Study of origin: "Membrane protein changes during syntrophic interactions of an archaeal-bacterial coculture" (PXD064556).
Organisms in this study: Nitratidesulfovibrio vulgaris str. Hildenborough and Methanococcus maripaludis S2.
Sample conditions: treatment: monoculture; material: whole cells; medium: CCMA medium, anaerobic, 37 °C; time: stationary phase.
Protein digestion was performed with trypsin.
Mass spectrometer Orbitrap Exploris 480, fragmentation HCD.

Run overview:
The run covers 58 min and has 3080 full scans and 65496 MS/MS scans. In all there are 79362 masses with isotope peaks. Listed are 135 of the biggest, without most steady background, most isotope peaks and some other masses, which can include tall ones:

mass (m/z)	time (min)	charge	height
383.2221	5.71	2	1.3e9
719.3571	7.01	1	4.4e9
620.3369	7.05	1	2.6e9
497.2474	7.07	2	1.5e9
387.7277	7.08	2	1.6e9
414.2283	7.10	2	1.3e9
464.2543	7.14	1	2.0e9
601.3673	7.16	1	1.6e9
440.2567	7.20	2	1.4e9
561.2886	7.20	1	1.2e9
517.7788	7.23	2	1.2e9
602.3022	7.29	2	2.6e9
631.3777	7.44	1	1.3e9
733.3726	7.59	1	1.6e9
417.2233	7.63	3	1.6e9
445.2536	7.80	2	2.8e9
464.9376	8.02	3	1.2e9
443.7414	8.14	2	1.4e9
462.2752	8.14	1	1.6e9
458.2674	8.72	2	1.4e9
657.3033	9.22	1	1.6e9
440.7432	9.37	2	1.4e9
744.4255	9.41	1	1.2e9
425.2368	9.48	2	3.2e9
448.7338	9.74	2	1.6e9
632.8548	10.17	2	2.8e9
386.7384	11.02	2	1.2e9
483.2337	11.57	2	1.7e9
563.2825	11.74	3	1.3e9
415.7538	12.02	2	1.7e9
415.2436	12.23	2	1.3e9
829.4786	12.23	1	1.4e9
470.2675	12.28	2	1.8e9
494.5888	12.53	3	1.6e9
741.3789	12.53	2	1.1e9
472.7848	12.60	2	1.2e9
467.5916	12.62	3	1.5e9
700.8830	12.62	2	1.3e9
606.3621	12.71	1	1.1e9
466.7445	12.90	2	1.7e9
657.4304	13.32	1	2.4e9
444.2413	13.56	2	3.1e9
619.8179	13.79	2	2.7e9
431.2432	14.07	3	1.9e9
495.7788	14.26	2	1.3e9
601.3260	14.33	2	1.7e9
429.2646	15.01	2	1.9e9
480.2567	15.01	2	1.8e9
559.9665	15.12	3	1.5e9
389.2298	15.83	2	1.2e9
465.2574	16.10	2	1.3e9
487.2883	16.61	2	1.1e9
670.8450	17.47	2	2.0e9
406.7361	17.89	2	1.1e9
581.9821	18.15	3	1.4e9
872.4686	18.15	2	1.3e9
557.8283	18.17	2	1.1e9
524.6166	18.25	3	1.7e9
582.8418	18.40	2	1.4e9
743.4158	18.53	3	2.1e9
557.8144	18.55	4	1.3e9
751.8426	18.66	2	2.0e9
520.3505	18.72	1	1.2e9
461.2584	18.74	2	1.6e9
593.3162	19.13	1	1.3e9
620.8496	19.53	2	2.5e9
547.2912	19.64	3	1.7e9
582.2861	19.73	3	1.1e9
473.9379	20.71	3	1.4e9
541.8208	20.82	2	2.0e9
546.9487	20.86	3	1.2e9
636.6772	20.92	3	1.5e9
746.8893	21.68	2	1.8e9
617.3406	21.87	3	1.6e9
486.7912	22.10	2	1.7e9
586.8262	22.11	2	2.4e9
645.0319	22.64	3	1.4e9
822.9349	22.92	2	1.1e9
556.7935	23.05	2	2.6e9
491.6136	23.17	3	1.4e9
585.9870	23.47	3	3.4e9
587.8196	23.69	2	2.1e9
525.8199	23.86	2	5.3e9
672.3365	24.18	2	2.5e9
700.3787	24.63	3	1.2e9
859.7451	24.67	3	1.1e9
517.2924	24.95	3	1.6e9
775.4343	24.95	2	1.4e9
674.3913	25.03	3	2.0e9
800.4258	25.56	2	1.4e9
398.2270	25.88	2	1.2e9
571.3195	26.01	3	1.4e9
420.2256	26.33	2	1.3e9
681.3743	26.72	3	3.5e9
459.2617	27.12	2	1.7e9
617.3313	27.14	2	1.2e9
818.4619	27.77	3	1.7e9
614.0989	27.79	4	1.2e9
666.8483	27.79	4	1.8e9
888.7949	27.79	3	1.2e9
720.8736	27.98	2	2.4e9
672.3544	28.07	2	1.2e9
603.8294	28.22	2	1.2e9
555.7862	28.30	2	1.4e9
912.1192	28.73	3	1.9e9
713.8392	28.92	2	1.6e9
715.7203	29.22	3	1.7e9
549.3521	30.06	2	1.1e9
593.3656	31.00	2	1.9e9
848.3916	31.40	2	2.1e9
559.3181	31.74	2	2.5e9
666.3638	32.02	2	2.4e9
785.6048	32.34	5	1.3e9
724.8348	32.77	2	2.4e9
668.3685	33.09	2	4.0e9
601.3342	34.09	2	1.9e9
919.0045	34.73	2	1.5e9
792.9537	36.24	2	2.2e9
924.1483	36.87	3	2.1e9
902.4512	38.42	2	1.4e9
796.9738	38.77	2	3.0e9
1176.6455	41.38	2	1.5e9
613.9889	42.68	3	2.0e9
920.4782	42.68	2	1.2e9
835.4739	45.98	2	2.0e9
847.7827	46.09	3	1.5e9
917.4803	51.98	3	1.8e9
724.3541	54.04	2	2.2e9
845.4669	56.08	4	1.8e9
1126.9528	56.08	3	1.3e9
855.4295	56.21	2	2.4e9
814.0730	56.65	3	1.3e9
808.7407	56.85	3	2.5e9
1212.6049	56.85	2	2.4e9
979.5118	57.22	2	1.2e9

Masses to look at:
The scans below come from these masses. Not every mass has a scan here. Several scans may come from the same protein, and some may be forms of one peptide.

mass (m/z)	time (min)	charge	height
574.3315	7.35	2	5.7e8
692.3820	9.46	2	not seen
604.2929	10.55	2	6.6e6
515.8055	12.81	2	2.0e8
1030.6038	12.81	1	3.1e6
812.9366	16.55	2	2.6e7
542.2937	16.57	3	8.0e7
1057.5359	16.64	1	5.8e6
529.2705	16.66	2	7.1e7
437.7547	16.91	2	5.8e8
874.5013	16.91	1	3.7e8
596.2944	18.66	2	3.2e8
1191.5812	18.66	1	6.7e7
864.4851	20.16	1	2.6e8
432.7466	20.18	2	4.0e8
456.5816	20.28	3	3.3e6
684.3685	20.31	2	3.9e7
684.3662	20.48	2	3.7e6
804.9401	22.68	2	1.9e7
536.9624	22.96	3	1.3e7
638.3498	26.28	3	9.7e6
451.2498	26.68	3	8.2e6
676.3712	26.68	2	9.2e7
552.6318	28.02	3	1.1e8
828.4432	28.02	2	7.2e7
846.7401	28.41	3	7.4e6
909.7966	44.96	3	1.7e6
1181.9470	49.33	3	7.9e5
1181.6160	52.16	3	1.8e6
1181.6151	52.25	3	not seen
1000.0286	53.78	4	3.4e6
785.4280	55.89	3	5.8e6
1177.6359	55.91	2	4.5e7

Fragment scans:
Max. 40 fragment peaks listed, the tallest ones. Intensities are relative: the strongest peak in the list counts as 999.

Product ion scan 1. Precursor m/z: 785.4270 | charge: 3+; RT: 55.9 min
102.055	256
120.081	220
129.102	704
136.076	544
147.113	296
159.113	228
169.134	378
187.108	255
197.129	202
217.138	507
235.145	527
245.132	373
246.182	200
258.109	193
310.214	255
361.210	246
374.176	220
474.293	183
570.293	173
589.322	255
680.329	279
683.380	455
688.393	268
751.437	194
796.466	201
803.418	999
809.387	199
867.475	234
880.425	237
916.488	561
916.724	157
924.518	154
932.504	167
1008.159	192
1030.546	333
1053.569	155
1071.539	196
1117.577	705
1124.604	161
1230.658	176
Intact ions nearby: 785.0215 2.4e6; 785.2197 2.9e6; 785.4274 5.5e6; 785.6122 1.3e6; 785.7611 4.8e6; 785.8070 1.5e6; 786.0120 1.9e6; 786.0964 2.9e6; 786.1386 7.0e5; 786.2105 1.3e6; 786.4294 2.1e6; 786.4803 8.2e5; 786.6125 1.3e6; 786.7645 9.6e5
Identified fragments: 102.055: E immonium | 129.102: y(1)-H2O | 147.113: y(1) | 169.134: int. PV-CO | 197.129: int. PV | 217.138: a(2) | 245.132: b(2) | 246.182: y(2) | 258.109: int. AGE | 310.214: int. PVI | 361.210: y(3) | 374.176: b(3) | 474.293: y(4) | 570.293: b(5) | 589.322: y(5) | 683.380: b(6) | 688.393: y(6) | 796.466: b(7) | 803.418: y(7) | 924.518: b(9) | 1030.546: y(9) | 1053.569: b(10) | 1117.577: y(10) | 1124.604: b(11) | 1230.658: y(11)
Candidate: LMEPVILAGEALSNIDVDIDVK
Match confidence: confident, 99%
Other contenders: none found

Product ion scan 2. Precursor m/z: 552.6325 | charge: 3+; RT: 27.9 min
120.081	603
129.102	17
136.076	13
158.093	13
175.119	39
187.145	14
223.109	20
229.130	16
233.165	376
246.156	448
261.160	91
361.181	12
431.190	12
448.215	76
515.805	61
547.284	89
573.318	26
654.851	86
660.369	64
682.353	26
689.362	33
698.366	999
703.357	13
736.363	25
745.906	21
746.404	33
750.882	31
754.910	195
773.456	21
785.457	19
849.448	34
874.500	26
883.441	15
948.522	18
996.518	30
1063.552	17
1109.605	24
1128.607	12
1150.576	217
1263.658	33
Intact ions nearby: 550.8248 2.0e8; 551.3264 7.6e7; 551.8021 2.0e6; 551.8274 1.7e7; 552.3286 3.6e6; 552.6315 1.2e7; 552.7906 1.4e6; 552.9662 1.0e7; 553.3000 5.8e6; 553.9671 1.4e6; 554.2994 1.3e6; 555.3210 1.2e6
Identified fragments: 120.081: F immonium | 136.076: Y immonium | 158.093: y(1)-NH3 | 175.119: y(1) | 229.130: y(2)-NH3 | 233.165: a(2) | 246.156: y(2) | 261.160: b(2) | 361.181: y(3) | 431.190: y(4)-NH3 | 448.215: y(4) | 515.805: y(9)++ | 547.284: y(5) | 573.318: y(10)++ | 654.851: y(11)++ | 660.369: y(6) | 689.362: y(12)-H2O++ | 698.366: y(12)++ | 745.906: y(13)-H2O++ | 746.404: y(13)-H2O++ M+1 | 754.910: y(13)++ | 773.456: y(7) | 874.500: y(8) | 996.518: b(8) | 1109.605: b(9) | 1128.607: y(10)-NH3
Candidate: FLSYDRTLLVSDAR
Match confidence: confident, 99%
Other contenders: none found

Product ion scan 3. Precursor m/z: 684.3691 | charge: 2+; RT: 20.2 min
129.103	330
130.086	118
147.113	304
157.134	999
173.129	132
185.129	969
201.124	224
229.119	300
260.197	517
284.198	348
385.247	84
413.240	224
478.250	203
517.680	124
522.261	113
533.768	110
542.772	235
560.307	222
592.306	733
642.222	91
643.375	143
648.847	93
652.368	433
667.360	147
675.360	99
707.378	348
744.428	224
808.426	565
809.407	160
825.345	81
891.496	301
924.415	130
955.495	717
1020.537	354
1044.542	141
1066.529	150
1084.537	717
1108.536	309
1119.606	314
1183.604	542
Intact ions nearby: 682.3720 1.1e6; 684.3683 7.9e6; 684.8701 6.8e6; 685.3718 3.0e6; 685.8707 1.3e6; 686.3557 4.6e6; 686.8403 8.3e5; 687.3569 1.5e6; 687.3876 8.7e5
Identified fragments: 129.103: y(1)-H2O | 130.086: y(1)-NH3 | 147.113: y(1) | 157.134: a(2) | 185.129: b(2) | 201.124: int. VE-CO | 229.119: int. VE | 260.197: y(2) | 284.198: b(3) | 385.247: a(4) | 413.240: b(4) | 478.250: y(8)++ | 522.261: y(4) | 533.768: y(9)-H2O++ | 542.772: y(9)++ | 560.307: b(5) | 592.306: y(10)++ | 643.375: y(6)-CH4SO | 648.847: y(11)++ | 652.368: prec-CH4SO++ | 675.360: prec-H2O++ | 707.378: y(6) | 744.428: y(7)-CH4SO | 808.426: y(7) | 891.496: y(8)-CH4SO | 955.495: y(8) | 1020.537: y(9)-CH4SO | 1044.542: b(10)-CH4SO | 1066.529: y(9)-H2O | 1084.537: y(9) | 1108.536: b(10) | 1119.606: y(10)-CH4SO | 1183.604: y(10)
Candidate: AIVEFTGKM(+15.99)DLK
Match confidence: confident, 99%
Other contenders: none found

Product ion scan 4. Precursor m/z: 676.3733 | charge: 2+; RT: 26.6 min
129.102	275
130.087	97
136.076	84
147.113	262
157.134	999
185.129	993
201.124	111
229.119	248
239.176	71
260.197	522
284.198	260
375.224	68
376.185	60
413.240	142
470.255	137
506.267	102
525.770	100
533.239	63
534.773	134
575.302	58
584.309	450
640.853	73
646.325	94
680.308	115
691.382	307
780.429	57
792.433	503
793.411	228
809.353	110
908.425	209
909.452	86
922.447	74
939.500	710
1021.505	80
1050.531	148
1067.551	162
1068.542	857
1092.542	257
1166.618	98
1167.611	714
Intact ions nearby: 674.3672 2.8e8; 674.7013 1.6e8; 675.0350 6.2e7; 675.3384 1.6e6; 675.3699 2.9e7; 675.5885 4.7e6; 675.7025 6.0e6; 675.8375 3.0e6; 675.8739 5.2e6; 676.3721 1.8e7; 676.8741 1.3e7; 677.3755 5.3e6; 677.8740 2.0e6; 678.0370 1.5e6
Relative to scan 3, the neutral mass is about 15.99 Da lighter. Recurring here: that scan's b(2), b(3), b(4), y(1) and y(2). Shifted by that mass: scan 3's b(10) to 1092.542, y(4) to 506.267, y(6) to 691.382, y(7) to 792.433, y(8) to 939.500.
Identified fragments: 129.102: y(1)-H2O | 130.087: y(1)-NH3 | 147.113: y(1) | 157.134: a(2) | 185.129: b(2) | 201.124: int. VE-CO | 229.119: int. VE | 260.197: y(2) | 284.198: b(3) | 375.224: y(3) | 376.185: int. VEF | 413.240: b(4) | 470.255: y(8)++ | 506.267: y(4) | 525.770: y(9)-H2O++ | 534.773: y(9)++ | 575.302: y(10)-H2O++ | 584.309: y(10)++ | 640.853: y(11)++ | 691.382: y(6) | 792.433: y(7) | 939.500: y(8) | 1050.531: y(9)-H2O | 1068.542: y(9) | 1092.542: b(10) | 1167.611: y(10)
Candidate: AIVEFTGKMDLK
Match confidence: confident, 99%
Other contenders: none found

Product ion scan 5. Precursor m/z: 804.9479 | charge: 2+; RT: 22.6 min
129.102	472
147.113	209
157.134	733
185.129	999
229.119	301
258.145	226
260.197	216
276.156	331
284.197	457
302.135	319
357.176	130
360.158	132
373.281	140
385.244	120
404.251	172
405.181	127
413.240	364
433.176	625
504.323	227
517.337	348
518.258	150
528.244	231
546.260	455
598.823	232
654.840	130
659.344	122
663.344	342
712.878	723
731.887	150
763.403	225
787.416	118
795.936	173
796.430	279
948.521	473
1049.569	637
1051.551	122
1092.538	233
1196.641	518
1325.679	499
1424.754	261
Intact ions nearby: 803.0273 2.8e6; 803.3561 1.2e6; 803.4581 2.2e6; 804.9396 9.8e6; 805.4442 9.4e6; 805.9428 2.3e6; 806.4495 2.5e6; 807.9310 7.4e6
Relative to scan 4, the neutral mass is about 257.15 Da heavier. Shared peaks include that scan's b(2), b(3), b(4), b(10) and y(1). Shifted by that mass: scan 4's y(2) to 517.337 (y(4) here), y(4) to 763.403 (y(6) here), y(6) to 948.521 (y(8) here), y(7) to 1049.569 (y(9) here), y(8) to 1196.641 (y(10) here).
Identified fragments: 129.102: y(1)-H2O | 147.113: y(1) | 157.134: a(2) | 185.129: b(2) | 229.119: int. VE | 258.145: y(2)-H2O | 276.156: y(2) | 284.197: b(3) | 360.158: int. MDL | 385.244: a(4) | 404.251: y(3) | 413.240: b(4) | 517.337: y(4) | 598.823: y(10)++ | 663.344: y(11)++ | 712.878: y(12)++ | 731.887: b(13)++ | 763.403: y(6) | 795.936: prec-H2O++ | 796.430: prec-NH3++ | 948.521: y(8) | 1049.569: y(9) | 1092.538: b(10) | 1196.641: y(10) | 1325.679: y(11) | 1424.754: y(12)
Candidate: AIVEFTGKMDLKEK
Match confidence: fairly confident, 90%
Other contenders: none found

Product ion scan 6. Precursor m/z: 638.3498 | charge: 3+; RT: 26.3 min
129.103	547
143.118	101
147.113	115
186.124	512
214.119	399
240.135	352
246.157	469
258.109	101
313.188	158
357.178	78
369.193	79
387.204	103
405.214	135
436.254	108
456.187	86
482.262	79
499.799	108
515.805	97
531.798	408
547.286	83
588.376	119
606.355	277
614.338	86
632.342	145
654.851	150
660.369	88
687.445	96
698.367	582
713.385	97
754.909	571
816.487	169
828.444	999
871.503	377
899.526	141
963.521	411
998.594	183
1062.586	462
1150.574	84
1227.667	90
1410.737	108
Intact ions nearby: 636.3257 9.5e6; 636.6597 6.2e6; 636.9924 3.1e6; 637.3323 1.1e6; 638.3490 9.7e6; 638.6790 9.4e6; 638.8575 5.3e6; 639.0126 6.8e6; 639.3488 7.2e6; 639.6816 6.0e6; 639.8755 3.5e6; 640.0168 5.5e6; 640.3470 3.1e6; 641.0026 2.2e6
Against scan 2, this peptide measures about 257.15 Da heavier. Shared peaks include that scan's y(2), y(5), y(6), y(9)++, y(11)++, y(12)++ and y(13)++.
Identified fragments: 240.135: b(2)-H2O | 246.157: y(2) | 387.204: b(3)-H2O | 405.214: b(3) | 515.805: y(9)++ | 547.286: y(5) | 632.342: prec-H2O+++ | 654.851: y(11)++ | 660.369: y(6) | 698.367: y(12)++ | 754.909: y(13)++ | 828.444: y(14)++
Candidate: EKFLSYDRTLLVSDAR
Match confidence: fairly confident, 90%
Other contenders: none found

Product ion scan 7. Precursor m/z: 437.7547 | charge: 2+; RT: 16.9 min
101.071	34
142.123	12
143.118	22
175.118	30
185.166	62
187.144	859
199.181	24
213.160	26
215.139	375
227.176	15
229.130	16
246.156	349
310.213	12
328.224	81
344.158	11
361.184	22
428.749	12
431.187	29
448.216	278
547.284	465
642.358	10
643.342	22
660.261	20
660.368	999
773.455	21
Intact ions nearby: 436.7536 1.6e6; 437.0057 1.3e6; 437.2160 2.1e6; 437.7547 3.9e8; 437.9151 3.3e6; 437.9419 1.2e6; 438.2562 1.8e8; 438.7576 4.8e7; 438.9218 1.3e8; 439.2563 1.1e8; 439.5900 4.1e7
Relative to scan 2, the neutral mass is about 781.38 Da lighter. The peaks in common include scan 2's y(1), y(2), y(3), y(4), y(5), y(6) and y(7). Moved by the same mass: that scan's b(8) to 215.139 (b(2) here), b(9) to 328.224 (b(3) here).
Identified fragments: 175.118: y(1) | 185.166: int. LV-CO | 187.144: a(2) | 199.181: int. LL-CO | 213.160: int. LV | 215.139: b(2) | 227.176: int. LL | 229.130: y(2)-NH3 | 246.156: y(2) | 310.213: b(3)-H2O | 328.224: b(3) | 344.158: y(3)-NH3 | 361.184: y(3) | 428.749: prec-H2O++ | 431.187: y(4)-NH3 | 448.216: y(4) | 547.284: y(5) | 642.358: y(6)-H2O | 643.342: y(6)-NH3 | 660.368: y(6) | 773.455: y(7)
Candidate: TLLVSDAR
Match confidence: confident, 99%
Other contenders: none found

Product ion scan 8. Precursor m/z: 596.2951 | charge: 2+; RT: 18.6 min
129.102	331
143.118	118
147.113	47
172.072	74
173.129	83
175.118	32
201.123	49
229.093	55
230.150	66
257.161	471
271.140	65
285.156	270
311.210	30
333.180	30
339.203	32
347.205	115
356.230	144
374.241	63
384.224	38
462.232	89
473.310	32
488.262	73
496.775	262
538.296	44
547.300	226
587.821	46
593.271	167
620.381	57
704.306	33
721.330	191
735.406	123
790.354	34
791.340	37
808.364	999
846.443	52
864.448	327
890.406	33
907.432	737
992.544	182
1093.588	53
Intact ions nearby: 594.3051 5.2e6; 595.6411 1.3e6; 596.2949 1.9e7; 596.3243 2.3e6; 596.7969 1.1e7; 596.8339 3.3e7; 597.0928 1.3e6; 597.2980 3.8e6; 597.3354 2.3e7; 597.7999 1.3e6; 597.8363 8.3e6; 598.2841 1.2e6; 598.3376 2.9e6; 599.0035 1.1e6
Identified fragments: 172.072: b(3) | 175.118: y(1) | 257.161: a(4) | 285.156: b(4) | 347.205: y(3) | 356.230: a(5) | 384.224: b(5) | 462.232: y(4) | 593.271: y(5) | 704.306: y(6)-NH3 | 721.330: y(6) | 790.354: y(7)-H2O | 791.340: y(7)-NH3 | 808.364: y(7) | 890.406: y(8)-NH3 | 907.432: y(8)
Candidate: GGGIVSQMDATR
Match confidence: confident, 99%
Other contenders: none found

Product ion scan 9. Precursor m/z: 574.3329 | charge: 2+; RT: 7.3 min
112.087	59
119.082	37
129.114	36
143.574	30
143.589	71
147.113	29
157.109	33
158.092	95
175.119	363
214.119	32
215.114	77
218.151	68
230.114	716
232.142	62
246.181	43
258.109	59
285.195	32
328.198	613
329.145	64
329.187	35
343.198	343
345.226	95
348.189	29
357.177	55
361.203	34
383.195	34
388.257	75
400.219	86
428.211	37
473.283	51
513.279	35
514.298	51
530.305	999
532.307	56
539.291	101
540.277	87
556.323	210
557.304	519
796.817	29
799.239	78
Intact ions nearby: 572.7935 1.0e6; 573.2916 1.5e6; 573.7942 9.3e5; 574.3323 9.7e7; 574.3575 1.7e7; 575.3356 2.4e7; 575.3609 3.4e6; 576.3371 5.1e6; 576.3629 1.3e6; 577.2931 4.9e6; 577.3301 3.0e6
Identified fragments: -
Candidate: not identified

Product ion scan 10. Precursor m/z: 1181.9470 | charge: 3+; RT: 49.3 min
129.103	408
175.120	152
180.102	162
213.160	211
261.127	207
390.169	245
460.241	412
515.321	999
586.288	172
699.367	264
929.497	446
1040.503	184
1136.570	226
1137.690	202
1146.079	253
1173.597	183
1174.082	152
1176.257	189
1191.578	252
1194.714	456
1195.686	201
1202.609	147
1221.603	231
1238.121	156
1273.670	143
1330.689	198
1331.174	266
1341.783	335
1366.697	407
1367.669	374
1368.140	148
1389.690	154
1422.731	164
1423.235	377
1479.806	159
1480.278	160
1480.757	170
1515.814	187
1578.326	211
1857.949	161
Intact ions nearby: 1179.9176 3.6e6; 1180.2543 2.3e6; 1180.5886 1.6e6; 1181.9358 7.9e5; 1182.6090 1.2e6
Identified fragments: 175.120: y(1) | 261.127: b(2) | 390.169: b(3) | 586.288: b(5) | 699.367: b(6) | 1146.079: y(22)++ | 1176.257: prec-NH3+++ | 1191.578: y(12) | 1202.609: y(23)++ | 1238.121: y(24)++ | 1331.174: y(26)++ | 1366.697: y(27)++ | 1423.235: y(28)++
Candidate: LM(+15.99)EPVILAGEALSN(+0.98)IDVDIDVKGGGIVSQMDATR
Match confidence: leaning, 75%
Other contenders: none found

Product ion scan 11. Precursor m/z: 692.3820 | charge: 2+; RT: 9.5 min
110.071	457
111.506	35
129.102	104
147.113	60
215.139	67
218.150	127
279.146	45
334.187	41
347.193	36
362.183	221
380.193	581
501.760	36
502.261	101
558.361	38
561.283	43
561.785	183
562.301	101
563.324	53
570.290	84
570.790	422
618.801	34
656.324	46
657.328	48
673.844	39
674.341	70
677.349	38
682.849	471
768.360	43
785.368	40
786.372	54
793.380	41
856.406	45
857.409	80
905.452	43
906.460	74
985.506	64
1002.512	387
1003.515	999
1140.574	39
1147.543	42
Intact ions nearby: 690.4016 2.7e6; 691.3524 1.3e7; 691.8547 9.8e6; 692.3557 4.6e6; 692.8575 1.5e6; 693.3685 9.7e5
Identified fragments: -
Candidate: unidentified
Several fragments fit a peptide of similar m/z: EIHPLDDSKEAK, charge 2, m/z 691.35; its peaks: 147.113: y(1) | 218.150: y(2) | 347.193: y(3) | 380.193: b(3) | 677.349: y(6) | 905.452: y(8) | 1002.512: y(9)

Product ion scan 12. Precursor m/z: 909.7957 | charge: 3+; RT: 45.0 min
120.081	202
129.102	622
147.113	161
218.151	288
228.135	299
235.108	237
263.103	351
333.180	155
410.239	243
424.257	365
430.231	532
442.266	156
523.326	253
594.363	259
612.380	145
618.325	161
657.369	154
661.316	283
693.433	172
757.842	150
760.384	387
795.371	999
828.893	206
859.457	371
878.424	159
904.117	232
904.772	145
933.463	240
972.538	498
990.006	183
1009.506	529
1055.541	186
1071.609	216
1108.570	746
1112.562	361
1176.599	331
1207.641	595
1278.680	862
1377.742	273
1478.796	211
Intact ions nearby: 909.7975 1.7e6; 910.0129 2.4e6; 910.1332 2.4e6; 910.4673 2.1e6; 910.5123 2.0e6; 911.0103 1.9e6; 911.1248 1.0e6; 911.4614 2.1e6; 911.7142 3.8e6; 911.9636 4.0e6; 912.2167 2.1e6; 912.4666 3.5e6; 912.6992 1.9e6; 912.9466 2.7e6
Identified fragments: -
Candidate: unassigned
Several fragments fit a peptide of similar m/z: VGALTVAVVTLPFSMEGK, charge 2, m/z 910.01; its peaks: 147.113: y(1) | 228.135: b(3) | 333.180: y(3) | 442.266: b(5) | 795.371: y(7) | 1009.506: y(9) | 1108.570: y(10) | 1207.641: y(11) | 1278.680: y(12) | 1377.742: y(13) | 1478.796: y(14)

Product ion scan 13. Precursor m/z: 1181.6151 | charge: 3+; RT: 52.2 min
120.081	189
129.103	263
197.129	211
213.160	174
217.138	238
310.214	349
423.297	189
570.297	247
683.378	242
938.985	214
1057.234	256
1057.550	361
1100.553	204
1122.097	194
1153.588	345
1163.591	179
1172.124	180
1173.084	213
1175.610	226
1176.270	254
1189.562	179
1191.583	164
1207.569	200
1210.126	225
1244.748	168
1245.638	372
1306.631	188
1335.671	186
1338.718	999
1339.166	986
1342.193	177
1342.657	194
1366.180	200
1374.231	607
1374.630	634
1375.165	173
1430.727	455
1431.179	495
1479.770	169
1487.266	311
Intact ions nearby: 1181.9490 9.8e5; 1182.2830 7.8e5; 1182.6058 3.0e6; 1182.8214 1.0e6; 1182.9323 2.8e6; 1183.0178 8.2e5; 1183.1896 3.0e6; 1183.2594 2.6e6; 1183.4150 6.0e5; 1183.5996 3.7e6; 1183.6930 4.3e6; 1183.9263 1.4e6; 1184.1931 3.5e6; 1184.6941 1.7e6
Compared with scan 1, the neutral mass is about 1188.56 Da heavier. Recurring here: scan 1's b(5) and b(6). Shifted by that mass: that scan's y(1) to 1335.671 (y(13) here).
Identified fragments: 217.138: a(2) | 310.214: int. PVI | 423.297: int. PVIL | 570.297: b(5) | 683.378: b(6) | 938.985: y(18)++ | 1153.588: y(22)++ | 1175.610: prec-H2O+++ | 1189.562: y(12)-H2O | 1207.569: y(12) | 1210.126: y(23)++ | 1245.638: y(24)++ | 1335.671: y(13) | 1430.727: y(28)++ | 1487.266: y(29)++
Candidate: LMEPVILAGEALSNIDVDIDVKGGGIVSQM(+15.99)DATR
Match confidence: tentative, 60%
Other contenders: none found

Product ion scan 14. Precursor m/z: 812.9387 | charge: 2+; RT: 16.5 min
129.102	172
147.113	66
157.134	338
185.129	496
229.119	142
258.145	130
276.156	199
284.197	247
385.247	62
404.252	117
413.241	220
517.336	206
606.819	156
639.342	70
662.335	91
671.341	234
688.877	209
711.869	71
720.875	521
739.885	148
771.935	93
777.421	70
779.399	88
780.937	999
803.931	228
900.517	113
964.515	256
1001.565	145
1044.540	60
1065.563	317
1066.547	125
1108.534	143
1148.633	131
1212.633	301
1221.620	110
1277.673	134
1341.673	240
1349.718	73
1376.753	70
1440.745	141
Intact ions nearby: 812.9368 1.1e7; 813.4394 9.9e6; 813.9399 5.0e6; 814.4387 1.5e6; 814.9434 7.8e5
Relative to scan 5, the neutral mass is about 15.98 Da heavier. The peaks in common include scan 5's b(2), b(3), b(4), y(1), y(2), y(3) and y(4). Moved by the same mass, divided by the ion's charge: that scan's b(10) to 1108.534, b(13)++ to 739.885, y(6) to 779.399, y(8) to 964.515, y(9) to 1065.563.
Identified fragments: 129.102: y(1)-H2O | 147.113: y(1) | 157.134: a(2) | 185.129: b(2) | 229.119: int. VE | 258.145: y(2)-H2O | 276.156: y(2) | 284.197: b(3) | 385.247: a(4) | 404.252: y(3) | 413.241: b(4) | 517.336: y(4) | 606.819: y(10)++ | 639.342: y(11)-CH4SO++ | 662.335: y(11)-H2O++ | 671.341: y(11)++ | 688.877: y(12)-CH4SO++ | 711.869: y(12)-H2O++ | 720.875: y(12)++ | 739.885: b(13)++ | 777.421: y(13)++ | 779.399: y(6) | 780.937: prec-CH4SO++ | 803.931: prec-H2O++ | 900.517: y(8)-CH4SO | 964.515: y(8) | 1001.565: y(9)-CH4SO | 1044.540: b(10)-CH4SO | 1065.563: y(9) | 1108.534: b(10) | 1148.633: y(10)-CH4SO | 1212.633: y(10) | 1221.620: b(11) | 1277.673: y(11)-CH4SO | 1341.673: y(11) | 1349.718: b(12) | 1376.753: y(12)-CH4SO | 1440.745: y(12)
Candidate: AIVEFTGKM(+15.99)DLKEK
Match confidence: confident, 99%
Other contenders: none found

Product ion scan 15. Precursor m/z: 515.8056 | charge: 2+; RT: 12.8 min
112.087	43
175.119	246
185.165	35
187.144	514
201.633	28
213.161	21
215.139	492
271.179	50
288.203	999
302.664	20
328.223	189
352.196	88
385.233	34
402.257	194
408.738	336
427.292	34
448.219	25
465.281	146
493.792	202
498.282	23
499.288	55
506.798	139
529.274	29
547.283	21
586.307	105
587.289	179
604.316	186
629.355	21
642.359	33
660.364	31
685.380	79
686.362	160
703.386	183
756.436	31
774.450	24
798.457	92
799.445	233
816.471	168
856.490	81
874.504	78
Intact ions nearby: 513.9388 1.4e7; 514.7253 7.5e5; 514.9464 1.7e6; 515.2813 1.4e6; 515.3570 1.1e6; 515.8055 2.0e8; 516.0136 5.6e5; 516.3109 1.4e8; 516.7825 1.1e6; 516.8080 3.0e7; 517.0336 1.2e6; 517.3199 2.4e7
Relative to scan 7, the neutral mass is about 156.10 Da heavier. The peaks in common include scan 7's b(2), b(3) and y(1). Shifted by that mass: that scan's y(2) to 402.257 (y(3) here), y(4) to 604.316 (y(5) here), y(5) to 703.386 (y(6) here), y(6) to 816.471 (y(7) here).
Identified fragments: 112.087: R-NH3 immonium | 175.119: y(1) | 185.165: int. LV-CO | 187.144: a(2) | 213.161: int. LV | 215.139: b(2) | 302.664: y(5)++ | 328.223: b(3) | 352.196: y(6)++ | 385.233: y(3)-NH3 | 402.257: y(3) | 408.738: y(7)++ | 427.292: b(4) | 465.281: y(8)++ | 506.798: prec-H2O++ | 586.307: y(5)-H2O | 587.289: y(5)-NH3 | 604.316: y(5) | 629.355: b(6) | 685.380: y(6)-H2O | 686.362: y(6)-NH3 | 703.386: y(6) | 798.457: y(7)-H2O | 799.445: y(7)-NH3 | 816.471: y(7) | 856.490: b(8)
Candidate: TLLVSDARR
Match confidence: confident, 99%
Other contenders: none found

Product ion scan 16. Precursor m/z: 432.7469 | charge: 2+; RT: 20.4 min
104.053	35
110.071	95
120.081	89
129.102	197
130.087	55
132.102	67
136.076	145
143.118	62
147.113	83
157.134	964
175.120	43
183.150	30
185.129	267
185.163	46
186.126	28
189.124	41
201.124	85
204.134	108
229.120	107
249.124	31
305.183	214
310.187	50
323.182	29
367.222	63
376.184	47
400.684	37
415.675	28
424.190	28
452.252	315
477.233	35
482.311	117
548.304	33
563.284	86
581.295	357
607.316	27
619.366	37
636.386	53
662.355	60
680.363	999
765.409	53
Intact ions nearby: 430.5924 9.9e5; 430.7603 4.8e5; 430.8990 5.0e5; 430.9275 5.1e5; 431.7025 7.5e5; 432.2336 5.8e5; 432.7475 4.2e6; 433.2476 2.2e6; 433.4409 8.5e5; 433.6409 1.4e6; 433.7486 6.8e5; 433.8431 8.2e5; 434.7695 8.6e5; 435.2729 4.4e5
Compared with scan 4, this peptide measures about 487.25 Da lighter. Recurring here: scan 4's b(2) and y(1). Shifted by that mass: scan 4's y(6) to 204.134 (y(2) here), y(7) to 305.183 (y(3) here), y(8) to 452.252 (y(4) here), y(9) to 581.295 (y(5) here), y(10) to 680.363 (y(6) here).
Identified fragments: 120.081: F immonium | 129.102: y(1)-H2O | 130.087: y(1)-NH3 | 147.113: y(1) | 157.134: a(2) | 185.129: b(2) | 201.124: int. VE-CO | 204.134: y(2) | 229.120: int. VE | 249.124: int. FT | 305.183: y(3) | 376.184: int. VEF | 452.252: y(4) | 477.233: int. VEFT | 563.284: y(5)-H2O | 581.295: y(5) | 662.355: y(6)-H2O | 680.363: y(6)
Candidate: AIVEFTGK
Match confidence: confident, 99%
Other contenders: none found

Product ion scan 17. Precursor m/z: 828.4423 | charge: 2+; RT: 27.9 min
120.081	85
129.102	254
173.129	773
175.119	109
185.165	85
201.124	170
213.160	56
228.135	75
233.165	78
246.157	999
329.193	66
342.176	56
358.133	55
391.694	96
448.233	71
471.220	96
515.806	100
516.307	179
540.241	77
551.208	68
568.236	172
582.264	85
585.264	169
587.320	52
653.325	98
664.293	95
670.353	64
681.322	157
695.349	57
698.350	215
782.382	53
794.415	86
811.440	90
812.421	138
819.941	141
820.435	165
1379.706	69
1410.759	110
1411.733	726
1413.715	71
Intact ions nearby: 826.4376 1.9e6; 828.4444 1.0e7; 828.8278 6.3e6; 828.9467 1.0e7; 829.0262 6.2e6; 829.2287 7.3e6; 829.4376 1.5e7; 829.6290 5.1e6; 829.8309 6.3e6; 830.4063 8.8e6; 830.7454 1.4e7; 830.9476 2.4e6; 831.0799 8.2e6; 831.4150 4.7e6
The same neutral mass as scan 2, in a different charge state and at about the same time. Shared peaks include that scan's y(1), y(2) and y(9)++.
Identified fragments: 120.081: F immonium | 175.119: y(1) | 233.165: a(2) | 246.157: y(2) | 515.806: y(9)++ | 782.382: b(6) | 819.941: prec-NH3++
Candidate: FLSYDRTLLVSDAR
Match confidence: fairly confident, 90%
Other contenders: none found

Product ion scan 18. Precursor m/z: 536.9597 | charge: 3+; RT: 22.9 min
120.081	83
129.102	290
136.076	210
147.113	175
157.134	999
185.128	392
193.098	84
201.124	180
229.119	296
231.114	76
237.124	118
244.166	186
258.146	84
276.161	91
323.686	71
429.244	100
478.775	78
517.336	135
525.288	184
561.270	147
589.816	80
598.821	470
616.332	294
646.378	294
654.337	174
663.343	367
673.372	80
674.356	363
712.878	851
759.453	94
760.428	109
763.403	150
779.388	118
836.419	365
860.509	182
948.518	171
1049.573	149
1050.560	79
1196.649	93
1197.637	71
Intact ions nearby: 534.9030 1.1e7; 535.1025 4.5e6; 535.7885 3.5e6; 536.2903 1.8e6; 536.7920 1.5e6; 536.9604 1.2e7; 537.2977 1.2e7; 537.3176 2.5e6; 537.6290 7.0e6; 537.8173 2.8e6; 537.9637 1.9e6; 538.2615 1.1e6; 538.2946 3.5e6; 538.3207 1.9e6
The same neutral mass as scan 5, at another charge and at about the same time. Shared peaks include scan 5's y(4), y(6), y(8), y(9), y(10), y(10)++, y(11)++ and y(12)++.
Identified fragments: 120.081: F immonium | 129.102: y(1)-H2O | 147.113: y(1) | 157.134: a(2) | 185.128: b(2) | 201.124: int. VE-CO | 229.119: int. VE | 258.146: y(2)-H2O | 517.336: y(4) | 525.288: y(9)++ | 589.816: y(10)-H2O++ | 598.821: y(10)++ | 654.337: y(11)-H2O++ | 663.343: y(11)++ | 712.878: y(12)++ | 763.403: y(6) | 948.518: y(8) | 1049.573: y(9) | 1196.649: y(10)
Candidate: AIVEFTGKMDLKEK
Match confidence: confident, 99%
Other contenders: none found
Likely co-fragmented peptide: M(+15.99)KEVGIVGYGSDLPK, charge 3, m/z 536.95; its peaks: 244.166: y(2) | 561.270: b(5) | 616.332: y(6) | 674.356: b(6) | 836.419: y(8)

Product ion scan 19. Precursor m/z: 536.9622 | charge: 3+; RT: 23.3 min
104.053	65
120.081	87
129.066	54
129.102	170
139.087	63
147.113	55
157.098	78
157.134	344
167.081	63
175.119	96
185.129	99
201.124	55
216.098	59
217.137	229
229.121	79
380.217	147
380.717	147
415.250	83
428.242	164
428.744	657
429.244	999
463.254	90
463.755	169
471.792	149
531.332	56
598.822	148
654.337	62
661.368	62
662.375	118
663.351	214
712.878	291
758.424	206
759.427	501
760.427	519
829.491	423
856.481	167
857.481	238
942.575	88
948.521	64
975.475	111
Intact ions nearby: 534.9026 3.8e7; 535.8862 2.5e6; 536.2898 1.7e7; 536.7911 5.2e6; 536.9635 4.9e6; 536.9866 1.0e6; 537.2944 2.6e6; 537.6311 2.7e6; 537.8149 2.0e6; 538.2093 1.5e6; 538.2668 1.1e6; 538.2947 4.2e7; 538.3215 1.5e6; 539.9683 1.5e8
The same precursor as scan 18 and at about the same time. Shared peaks include scan 18's b(2), y(1), y(8), y(10)++ and y(12)++.
Identified fragments: 104.053: M immonium | 120.081: F immonium | 129.102: y(1)-H2O | 147.113: y(1) | 157.134: a(2) | 185.129: b(2) | 598.822: y(10)++ | 654.337: y(11)-H2O++ | 712.878: y(12)++ | 948.521: y(8)
Candidate: AIVEFTGKMDLKEK
Match confidence: fairly confident, 90%
Other contenders: none found

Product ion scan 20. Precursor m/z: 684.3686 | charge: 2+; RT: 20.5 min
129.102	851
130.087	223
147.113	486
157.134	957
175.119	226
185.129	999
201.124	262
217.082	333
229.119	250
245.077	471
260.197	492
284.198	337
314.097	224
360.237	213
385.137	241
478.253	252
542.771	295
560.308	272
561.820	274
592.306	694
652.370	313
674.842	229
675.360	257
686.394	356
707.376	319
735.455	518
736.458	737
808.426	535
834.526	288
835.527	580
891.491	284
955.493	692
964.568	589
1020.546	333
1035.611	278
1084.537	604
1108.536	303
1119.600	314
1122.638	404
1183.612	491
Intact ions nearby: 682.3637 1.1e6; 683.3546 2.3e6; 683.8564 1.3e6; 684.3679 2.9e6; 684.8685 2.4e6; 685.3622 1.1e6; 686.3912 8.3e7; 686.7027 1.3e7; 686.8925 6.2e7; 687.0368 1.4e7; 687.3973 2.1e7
The same precursor as scan 3 and at about the same time. Recurring here: scan 3's y(6), y(7), y(8), y(8)++, y(9), y(9)++, y(10) and y(10)++.
Identified fragments: 129.102: y(1)-H2O | 130.087: y(1)-NH3 | 147.113: y(1) | 157.134: a(2) | 185.129: b(2) | 201.124: int. VE-CO | 229.119: int. VE | 260.197: y(2) | 284.198: b(3) | 478.253: y(8)++ | 542.771: y(9)++ | 560.308: b(5) | 592.306: y(10)++ | 652.370: prec-CH4SO++ | 675.360: prec-H2O++ | 707.376: y(6) | 808.426: y(7) | 891.491: y(8)-CH4SO | 955.493: y(8) | 1084.537: y(9) | 1108.536: b(10) | 1119.600: y(10)-CH4SO | 1183.612: y(10)
Candidate: AIVEFTGKM(+15.99)DLK
Match confidence: confident, 99%
Other contenders: none found

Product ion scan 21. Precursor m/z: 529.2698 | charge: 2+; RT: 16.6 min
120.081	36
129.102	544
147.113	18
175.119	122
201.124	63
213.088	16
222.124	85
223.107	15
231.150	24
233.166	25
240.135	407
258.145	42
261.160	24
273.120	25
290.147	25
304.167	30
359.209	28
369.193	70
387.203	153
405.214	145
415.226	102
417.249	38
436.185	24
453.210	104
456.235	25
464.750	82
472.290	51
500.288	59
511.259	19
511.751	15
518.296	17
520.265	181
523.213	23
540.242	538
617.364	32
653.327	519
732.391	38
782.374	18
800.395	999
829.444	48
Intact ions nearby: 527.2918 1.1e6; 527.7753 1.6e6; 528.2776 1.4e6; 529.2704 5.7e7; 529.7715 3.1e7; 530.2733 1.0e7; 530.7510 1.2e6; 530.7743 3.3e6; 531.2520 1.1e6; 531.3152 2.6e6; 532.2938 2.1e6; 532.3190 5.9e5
Identified fragments: 120.081: F immonium | 175.119: y(1) | 201.124: int. LS | 233.166: int. FL-CO | 240.135: b(2)-H2O | 258.145: b(2) | 261.160: int. FL | 273.120: y(2)-NH3 | 290.147: y(2) | 387.203: b(3)-H2O | 405.214: b(3) | 436.185: y(3)-NH3 | 453.210: y(3) | 456.235: y(7)-NH3++ | 464.750: y(7)++ | 500.288: b(4)-H2O | 511.259: int. FLSY | 518.296: b(4) | 520.265: prec-H2O++ | 523.213: y(4)-NH3 | 540.242: y(4) | 653.327: y(5) | 800.395: y(6)
Candidate: EKFLSYDR
Match confidence: confident, 99%
Other contenders: none found
Likely co-fragmented peptide: DIPDTVAQAK, charge 2, m/z 529.28; its peaks: 147.113: y(1) | 417.249: y(4) | 617.364: y(6) | 732.391: y(7) | 829.444: y(8)

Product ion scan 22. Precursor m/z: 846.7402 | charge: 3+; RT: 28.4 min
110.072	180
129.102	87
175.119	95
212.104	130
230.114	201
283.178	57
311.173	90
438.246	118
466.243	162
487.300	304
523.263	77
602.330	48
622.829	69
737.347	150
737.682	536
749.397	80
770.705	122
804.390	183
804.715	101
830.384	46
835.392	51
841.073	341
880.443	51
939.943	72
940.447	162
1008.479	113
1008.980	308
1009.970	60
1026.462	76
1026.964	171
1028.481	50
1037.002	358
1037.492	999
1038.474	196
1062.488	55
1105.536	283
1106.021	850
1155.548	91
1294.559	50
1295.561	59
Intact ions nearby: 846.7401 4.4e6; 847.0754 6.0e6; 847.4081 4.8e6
Identified fragments: -
Candidate: none found

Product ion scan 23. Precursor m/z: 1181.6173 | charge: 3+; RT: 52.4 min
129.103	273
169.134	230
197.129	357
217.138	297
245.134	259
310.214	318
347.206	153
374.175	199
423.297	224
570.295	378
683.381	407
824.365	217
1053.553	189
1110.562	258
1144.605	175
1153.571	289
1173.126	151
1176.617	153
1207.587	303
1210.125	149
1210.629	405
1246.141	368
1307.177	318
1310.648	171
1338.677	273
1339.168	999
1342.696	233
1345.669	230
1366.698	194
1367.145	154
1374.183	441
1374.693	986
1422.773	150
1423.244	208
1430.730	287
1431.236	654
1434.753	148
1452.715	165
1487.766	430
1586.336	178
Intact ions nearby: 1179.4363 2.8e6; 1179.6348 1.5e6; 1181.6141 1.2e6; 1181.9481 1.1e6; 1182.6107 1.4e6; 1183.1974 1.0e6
Compared with scan 1, the neutral mass is about 1188.57 Da heavier. Shared peaks include that scan's b(2), b(3), b(5), b(6) and b(10). Moved by the same mass: that scan's y(2) to 1434.753 (y(14) here).
Identified fragments: 217.138: a(2) | 245.134: b(2) | 310.214: int. PVI | 347.206: y(3) | 374.175: b(3) | 423.297: int. PVIL | 570.295: b(5) | 683.381: b(6) | 824.365: y(7) | 1053.553: b(10) | 1153.571: y(22)++ | 1207.587: y(12) | 1210.125: y(23)++ | 1210.629: y(23)++ M+1 | 1338.677: y(26)++ | 1374.183: y(27)++ | 1374.693: y(27)++ M+1 | 1430.730: y(28)++ | 1431.236: y(28)++ M+1 | 1434.753: y(14)
Candidate: LMEPVILAGEALSNIDVDIDVKGGGIVSQM(+15.99)DATR
Match confidence: fairly confident, 90%
Other contenders: none found

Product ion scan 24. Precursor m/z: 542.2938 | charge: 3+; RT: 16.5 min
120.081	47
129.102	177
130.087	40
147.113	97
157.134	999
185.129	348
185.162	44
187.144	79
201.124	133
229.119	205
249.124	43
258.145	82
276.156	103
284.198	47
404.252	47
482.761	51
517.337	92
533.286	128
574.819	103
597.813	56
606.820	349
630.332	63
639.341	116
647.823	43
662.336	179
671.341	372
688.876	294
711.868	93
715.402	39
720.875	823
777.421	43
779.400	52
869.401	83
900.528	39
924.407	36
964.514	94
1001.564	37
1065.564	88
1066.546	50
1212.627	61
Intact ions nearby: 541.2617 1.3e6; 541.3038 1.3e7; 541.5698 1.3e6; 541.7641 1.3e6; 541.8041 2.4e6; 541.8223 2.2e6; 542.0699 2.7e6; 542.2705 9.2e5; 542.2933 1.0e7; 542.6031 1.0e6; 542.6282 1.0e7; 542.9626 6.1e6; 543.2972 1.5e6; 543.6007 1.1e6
The same neutral mass as scan 14, in a different charge state and at about the same time. Recurring here: that scan's y(6), y(8), y(9), y(10), y(10)++, y(11)++, y(12)++ and y(13)++.
Identified fragments: 120.081: F immonium | 129.102: y(1)-H2O | 130.087: y(1)-NH3 | 147.113: y(1) | 157.134: a(2) | 185.129: b(2) | 201.124: int. VE-CO | 229.119: int. VE | 249.124: int. FT | 258.145: y(2)-H2O | 276.156: y(2) | 284.198: b(3) | 404.252: y(3) | 482.761: y(8)++ | 517.337: y(4) | 533.286: y(9)++ | 574.819: y(10)-CH4SO++ | 597.813: y(10)-H2O++ | 606.820: y(10)++ | 639.341: y(11)-CH4SO++ | 662.336: y(11)-H2O++ | 671.341: y(11)++ | 688.876: y(12)-CH4SO++ | 711.868: y(12)-H2O++ | 715.402: y(6)-CH4SO | 720.875: y(12)++ | 777.421: y(13)++ | 779.400: y(6) | 964.514: y(8) | 1001.564: y(9)-CH4SO | 1065.564: y(9) | 1212.627: y(10)
Candidate: AIVEFTGKM(+15.99)DLKEK
Match confidence: confident, 99%
Other contenders: none found

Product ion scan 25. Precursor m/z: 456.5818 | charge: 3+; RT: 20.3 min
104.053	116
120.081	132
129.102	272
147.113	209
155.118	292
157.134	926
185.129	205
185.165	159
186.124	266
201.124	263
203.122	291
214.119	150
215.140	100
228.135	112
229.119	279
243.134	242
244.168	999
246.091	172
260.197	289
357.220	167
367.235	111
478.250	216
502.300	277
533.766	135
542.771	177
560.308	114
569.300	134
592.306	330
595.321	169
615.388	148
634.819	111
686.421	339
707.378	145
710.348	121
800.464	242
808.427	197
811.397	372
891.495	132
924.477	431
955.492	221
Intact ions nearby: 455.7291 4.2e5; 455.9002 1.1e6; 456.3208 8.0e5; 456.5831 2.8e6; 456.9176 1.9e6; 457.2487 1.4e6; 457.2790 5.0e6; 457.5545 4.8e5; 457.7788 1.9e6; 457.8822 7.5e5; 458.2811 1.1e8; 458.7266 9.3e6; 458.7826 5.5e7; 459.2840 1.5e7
Same neutral mass as scan 3, at another charge and at about the same time. The peaks in common include that scan's y(1), y(2), y(6), y(7), y(8), y(8)++, y(9)++ and y(10)++.
Identified fragments: 104.053: M immonium | 120.081: F immonium | 129.102: y(1)-H2O | 147.113: y(1) | 157.134: a(2) | 185.129: b(2) | 260.197: y(2) | 478.250: y(8)++ | 533.766: y(9)-H2O++ | 542.771: y(9)++ | 560.308: b(5) | 592.306: y(10)++ | 707.378: y(6) | 808.427: y(7) | 891.495: y(8)-CH4SO | 955.492: y(8)
Candidate: AIVEFTGKM(+15.99)DLK
Match confidence: confident, 99%
Other contenders: none found

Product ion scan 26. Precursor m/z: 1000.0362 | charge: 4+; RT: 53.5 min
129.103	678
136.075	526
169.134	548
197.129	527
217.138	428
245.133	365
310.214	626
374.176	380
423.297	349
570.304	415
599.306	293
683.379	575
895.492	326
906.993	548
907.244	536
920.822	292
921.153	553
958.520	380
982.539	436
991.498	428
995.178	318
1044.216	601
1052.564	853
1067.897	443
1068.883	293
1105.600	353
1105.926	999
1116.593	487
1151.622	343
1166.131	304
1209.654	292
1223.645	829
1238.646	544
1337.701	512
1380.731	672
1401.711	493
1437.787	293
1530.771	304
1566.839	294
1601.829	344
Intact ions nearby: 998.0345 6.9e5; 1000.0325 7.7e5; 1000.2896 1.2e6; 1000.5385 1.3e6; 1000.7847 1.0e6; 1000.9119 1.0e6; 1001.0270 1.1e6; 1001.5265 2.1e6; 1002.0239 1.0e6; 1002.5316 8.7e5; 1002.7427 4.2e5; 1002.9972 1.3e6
Relative to scan 1, this peptide measures about 1642.86 Da heavier. The peaks in common include scan 1's b(2), b(3), b(5) and b(6).
Identified fragments: 129.103: y(1)-H2O | 217.138: a(2) | 245.133: b(2) | 310.214: int. PVI | 374.176: b(3) | 423.297: int. PVIL | 570.304: b(5) | 683.379: b(6) | 895.492: y(18)++ | 920.822: y(27)+++ | 921.153: y(27)+++ M+1 | 958.520: y(28)+++ | 1044.216: y(31)+++ | 1067.897: y(32)+++ | 1105.600: y(33)+++ | 1105.926: y(33)+++ M+1 | 1116.593: y(22)++ | 1166.131: y(23)++ | 1223.645: y(24)++ | 1380.731: y(27)++
Candidate: LMEPVILAGEALSNIDVDIDVKGGGIVSQMDATRTALGK
Match confidence: fairly confident, 90%
Other contenders: none found

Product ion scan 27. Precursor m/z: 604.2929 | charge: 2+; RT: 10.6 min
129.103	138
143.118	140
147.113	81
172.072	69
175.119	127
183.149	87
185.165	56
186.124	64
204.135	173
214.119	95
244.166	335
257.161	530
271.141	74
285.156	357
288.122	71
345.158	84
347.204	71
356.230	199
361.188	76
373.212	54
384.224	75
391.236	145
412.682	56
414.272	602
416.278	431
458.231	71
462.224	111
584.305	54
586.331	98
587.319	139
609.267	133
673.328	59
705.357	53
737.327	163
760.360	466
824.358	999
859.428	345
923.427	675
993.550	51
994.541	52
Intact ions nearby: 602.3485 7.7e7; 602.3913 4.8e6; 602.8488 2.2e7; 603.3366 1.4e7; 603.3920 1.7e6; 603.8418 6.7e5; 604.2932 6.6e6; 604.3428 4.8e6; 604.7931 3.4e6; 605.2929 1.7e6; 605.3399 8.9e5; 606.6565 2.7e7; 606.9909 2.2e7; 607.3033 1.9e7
Relative to scan 8, this peptide measures about 16.00 Da heavier. Recurring here: that scan's b(3), b(4), b(5), y(1) and y(3). Shifted by that mass: scan 8's y(5) to 609.267, y(6) to 737.327, y(7) to 824.358, y(8) to 923.427.
Identified fragments: 172.072: b(3) | 175.119: y(1) | 257.161: a(4) | 285.156: b(4) | 288.122: int. DAT | 347.204: y(3) | 356.230: a(5) | 384.224: b(5) | 412.682: y(7)++ | 609.267: y(5) | 673.328: y(6)-CH4SO | 737.327: y(6) | 760.360: y(7)-CH4SO | 824.358: y(7) | 859.428: y(8)-CH4SO | 923.427: y(8)
Candidate: GGGIVSQM(+15.99)DATR
Match confidence: confident, 99%
Other contenders: none found

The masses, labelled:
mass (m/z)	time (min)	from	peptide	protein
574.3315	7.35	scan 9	no label	-
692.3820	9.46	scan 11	no label	-
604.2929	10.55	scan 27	GGGIVSQM(+15.99)DATR	rps9
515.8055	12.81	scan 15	TLLVSDARR	rps9
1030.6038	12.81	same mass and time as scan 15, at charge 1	TLLVSDARR	rps9
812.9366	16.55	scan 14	AIVEFTGKM(+15.99)DLKEK	rps9
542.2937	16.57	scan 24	AIVEFTGKM(+15.99)DLKEK	rps9
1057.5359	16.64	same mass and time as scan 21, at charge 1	EKFLSYDR	rps9
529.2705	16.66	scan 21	EKFLSYDR	rps9
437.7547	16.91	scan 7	TLLVSDAR	rps9
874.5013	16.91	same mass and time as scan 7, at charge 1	TLLVSDAR	rps9
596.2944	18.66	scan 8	GGGIVSQMDATR	rps9
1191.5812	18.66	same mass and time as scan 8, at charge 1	GGGIVSQMDATR	rps9
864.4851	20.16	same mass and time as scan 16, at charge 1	AIVEFTGK	rps9
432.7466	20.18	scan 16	AIVEFTGK	rps9
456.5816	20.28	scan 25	AIVEFTGKM(+15.99)DLK	rps9
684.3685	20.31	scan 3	AIVEFTGKM(+15.99)DLK	rps9
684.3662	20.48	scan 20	AIVEFTGKM(+15.99)DLK	rps9
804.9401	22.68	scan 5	AIVEFTGKMDLKEK	rps9
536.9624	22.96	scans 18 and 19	AIVEFTGKMDLKEK	rps9
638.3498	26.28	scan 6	EKFLSYDRTLLVSDAR	rps9
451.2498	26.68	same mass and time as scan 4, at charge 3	AIVEFTGKMDLK	rps9
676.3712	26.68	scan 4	AIVEFTGKMDLK	rps9
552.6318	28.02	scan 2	FLSYDRTLLVSDAR	rps9
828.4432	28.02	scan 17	FLSYDRTLLVSDAR	rps9
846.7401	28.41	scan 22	no label	-
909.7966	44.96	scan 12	no label	-
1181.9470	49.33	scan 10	LM(+15.99)EPVILAGEALSN(+0.98)IDVDIDVKGGGIVSQMDATR (uncertain)	rps9, if the peptide is right
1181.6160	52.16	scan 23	LMEPVILAGEALSNIDVDIDVKGGGIVSQM(+15.99)DATR	rps9
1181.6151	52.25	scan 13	LMEPVILAGEALSNIDVDIDVKGGGIVSQM(+15.99)DATR (uncertain)	rps9, if the peptide is right
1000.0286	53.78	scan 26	LMEPVILAGEALSNIDVDIDVKGGGIVSQMDATRTALGK	rps9
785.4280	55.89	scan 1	LMEPVILAGEALSNIDVDIDVK	rps9
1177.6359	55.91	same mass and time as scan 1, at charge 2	LMEPVILAGEALSNIDVDIDVK	rps9

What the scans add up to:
- Scans 1, 2, 3, 4, 5, 6, 7, 8, 14, 15, 16, 17, 18, 19, 20, 21, 23, 24, 25, 26 and 27: 12 peptides of Small ribosomal subunit protein uS9 (rps9, Q6LXM5). These scans cover residues 45-112 of its 134 residues. Scans 10 and 13 may belong here too.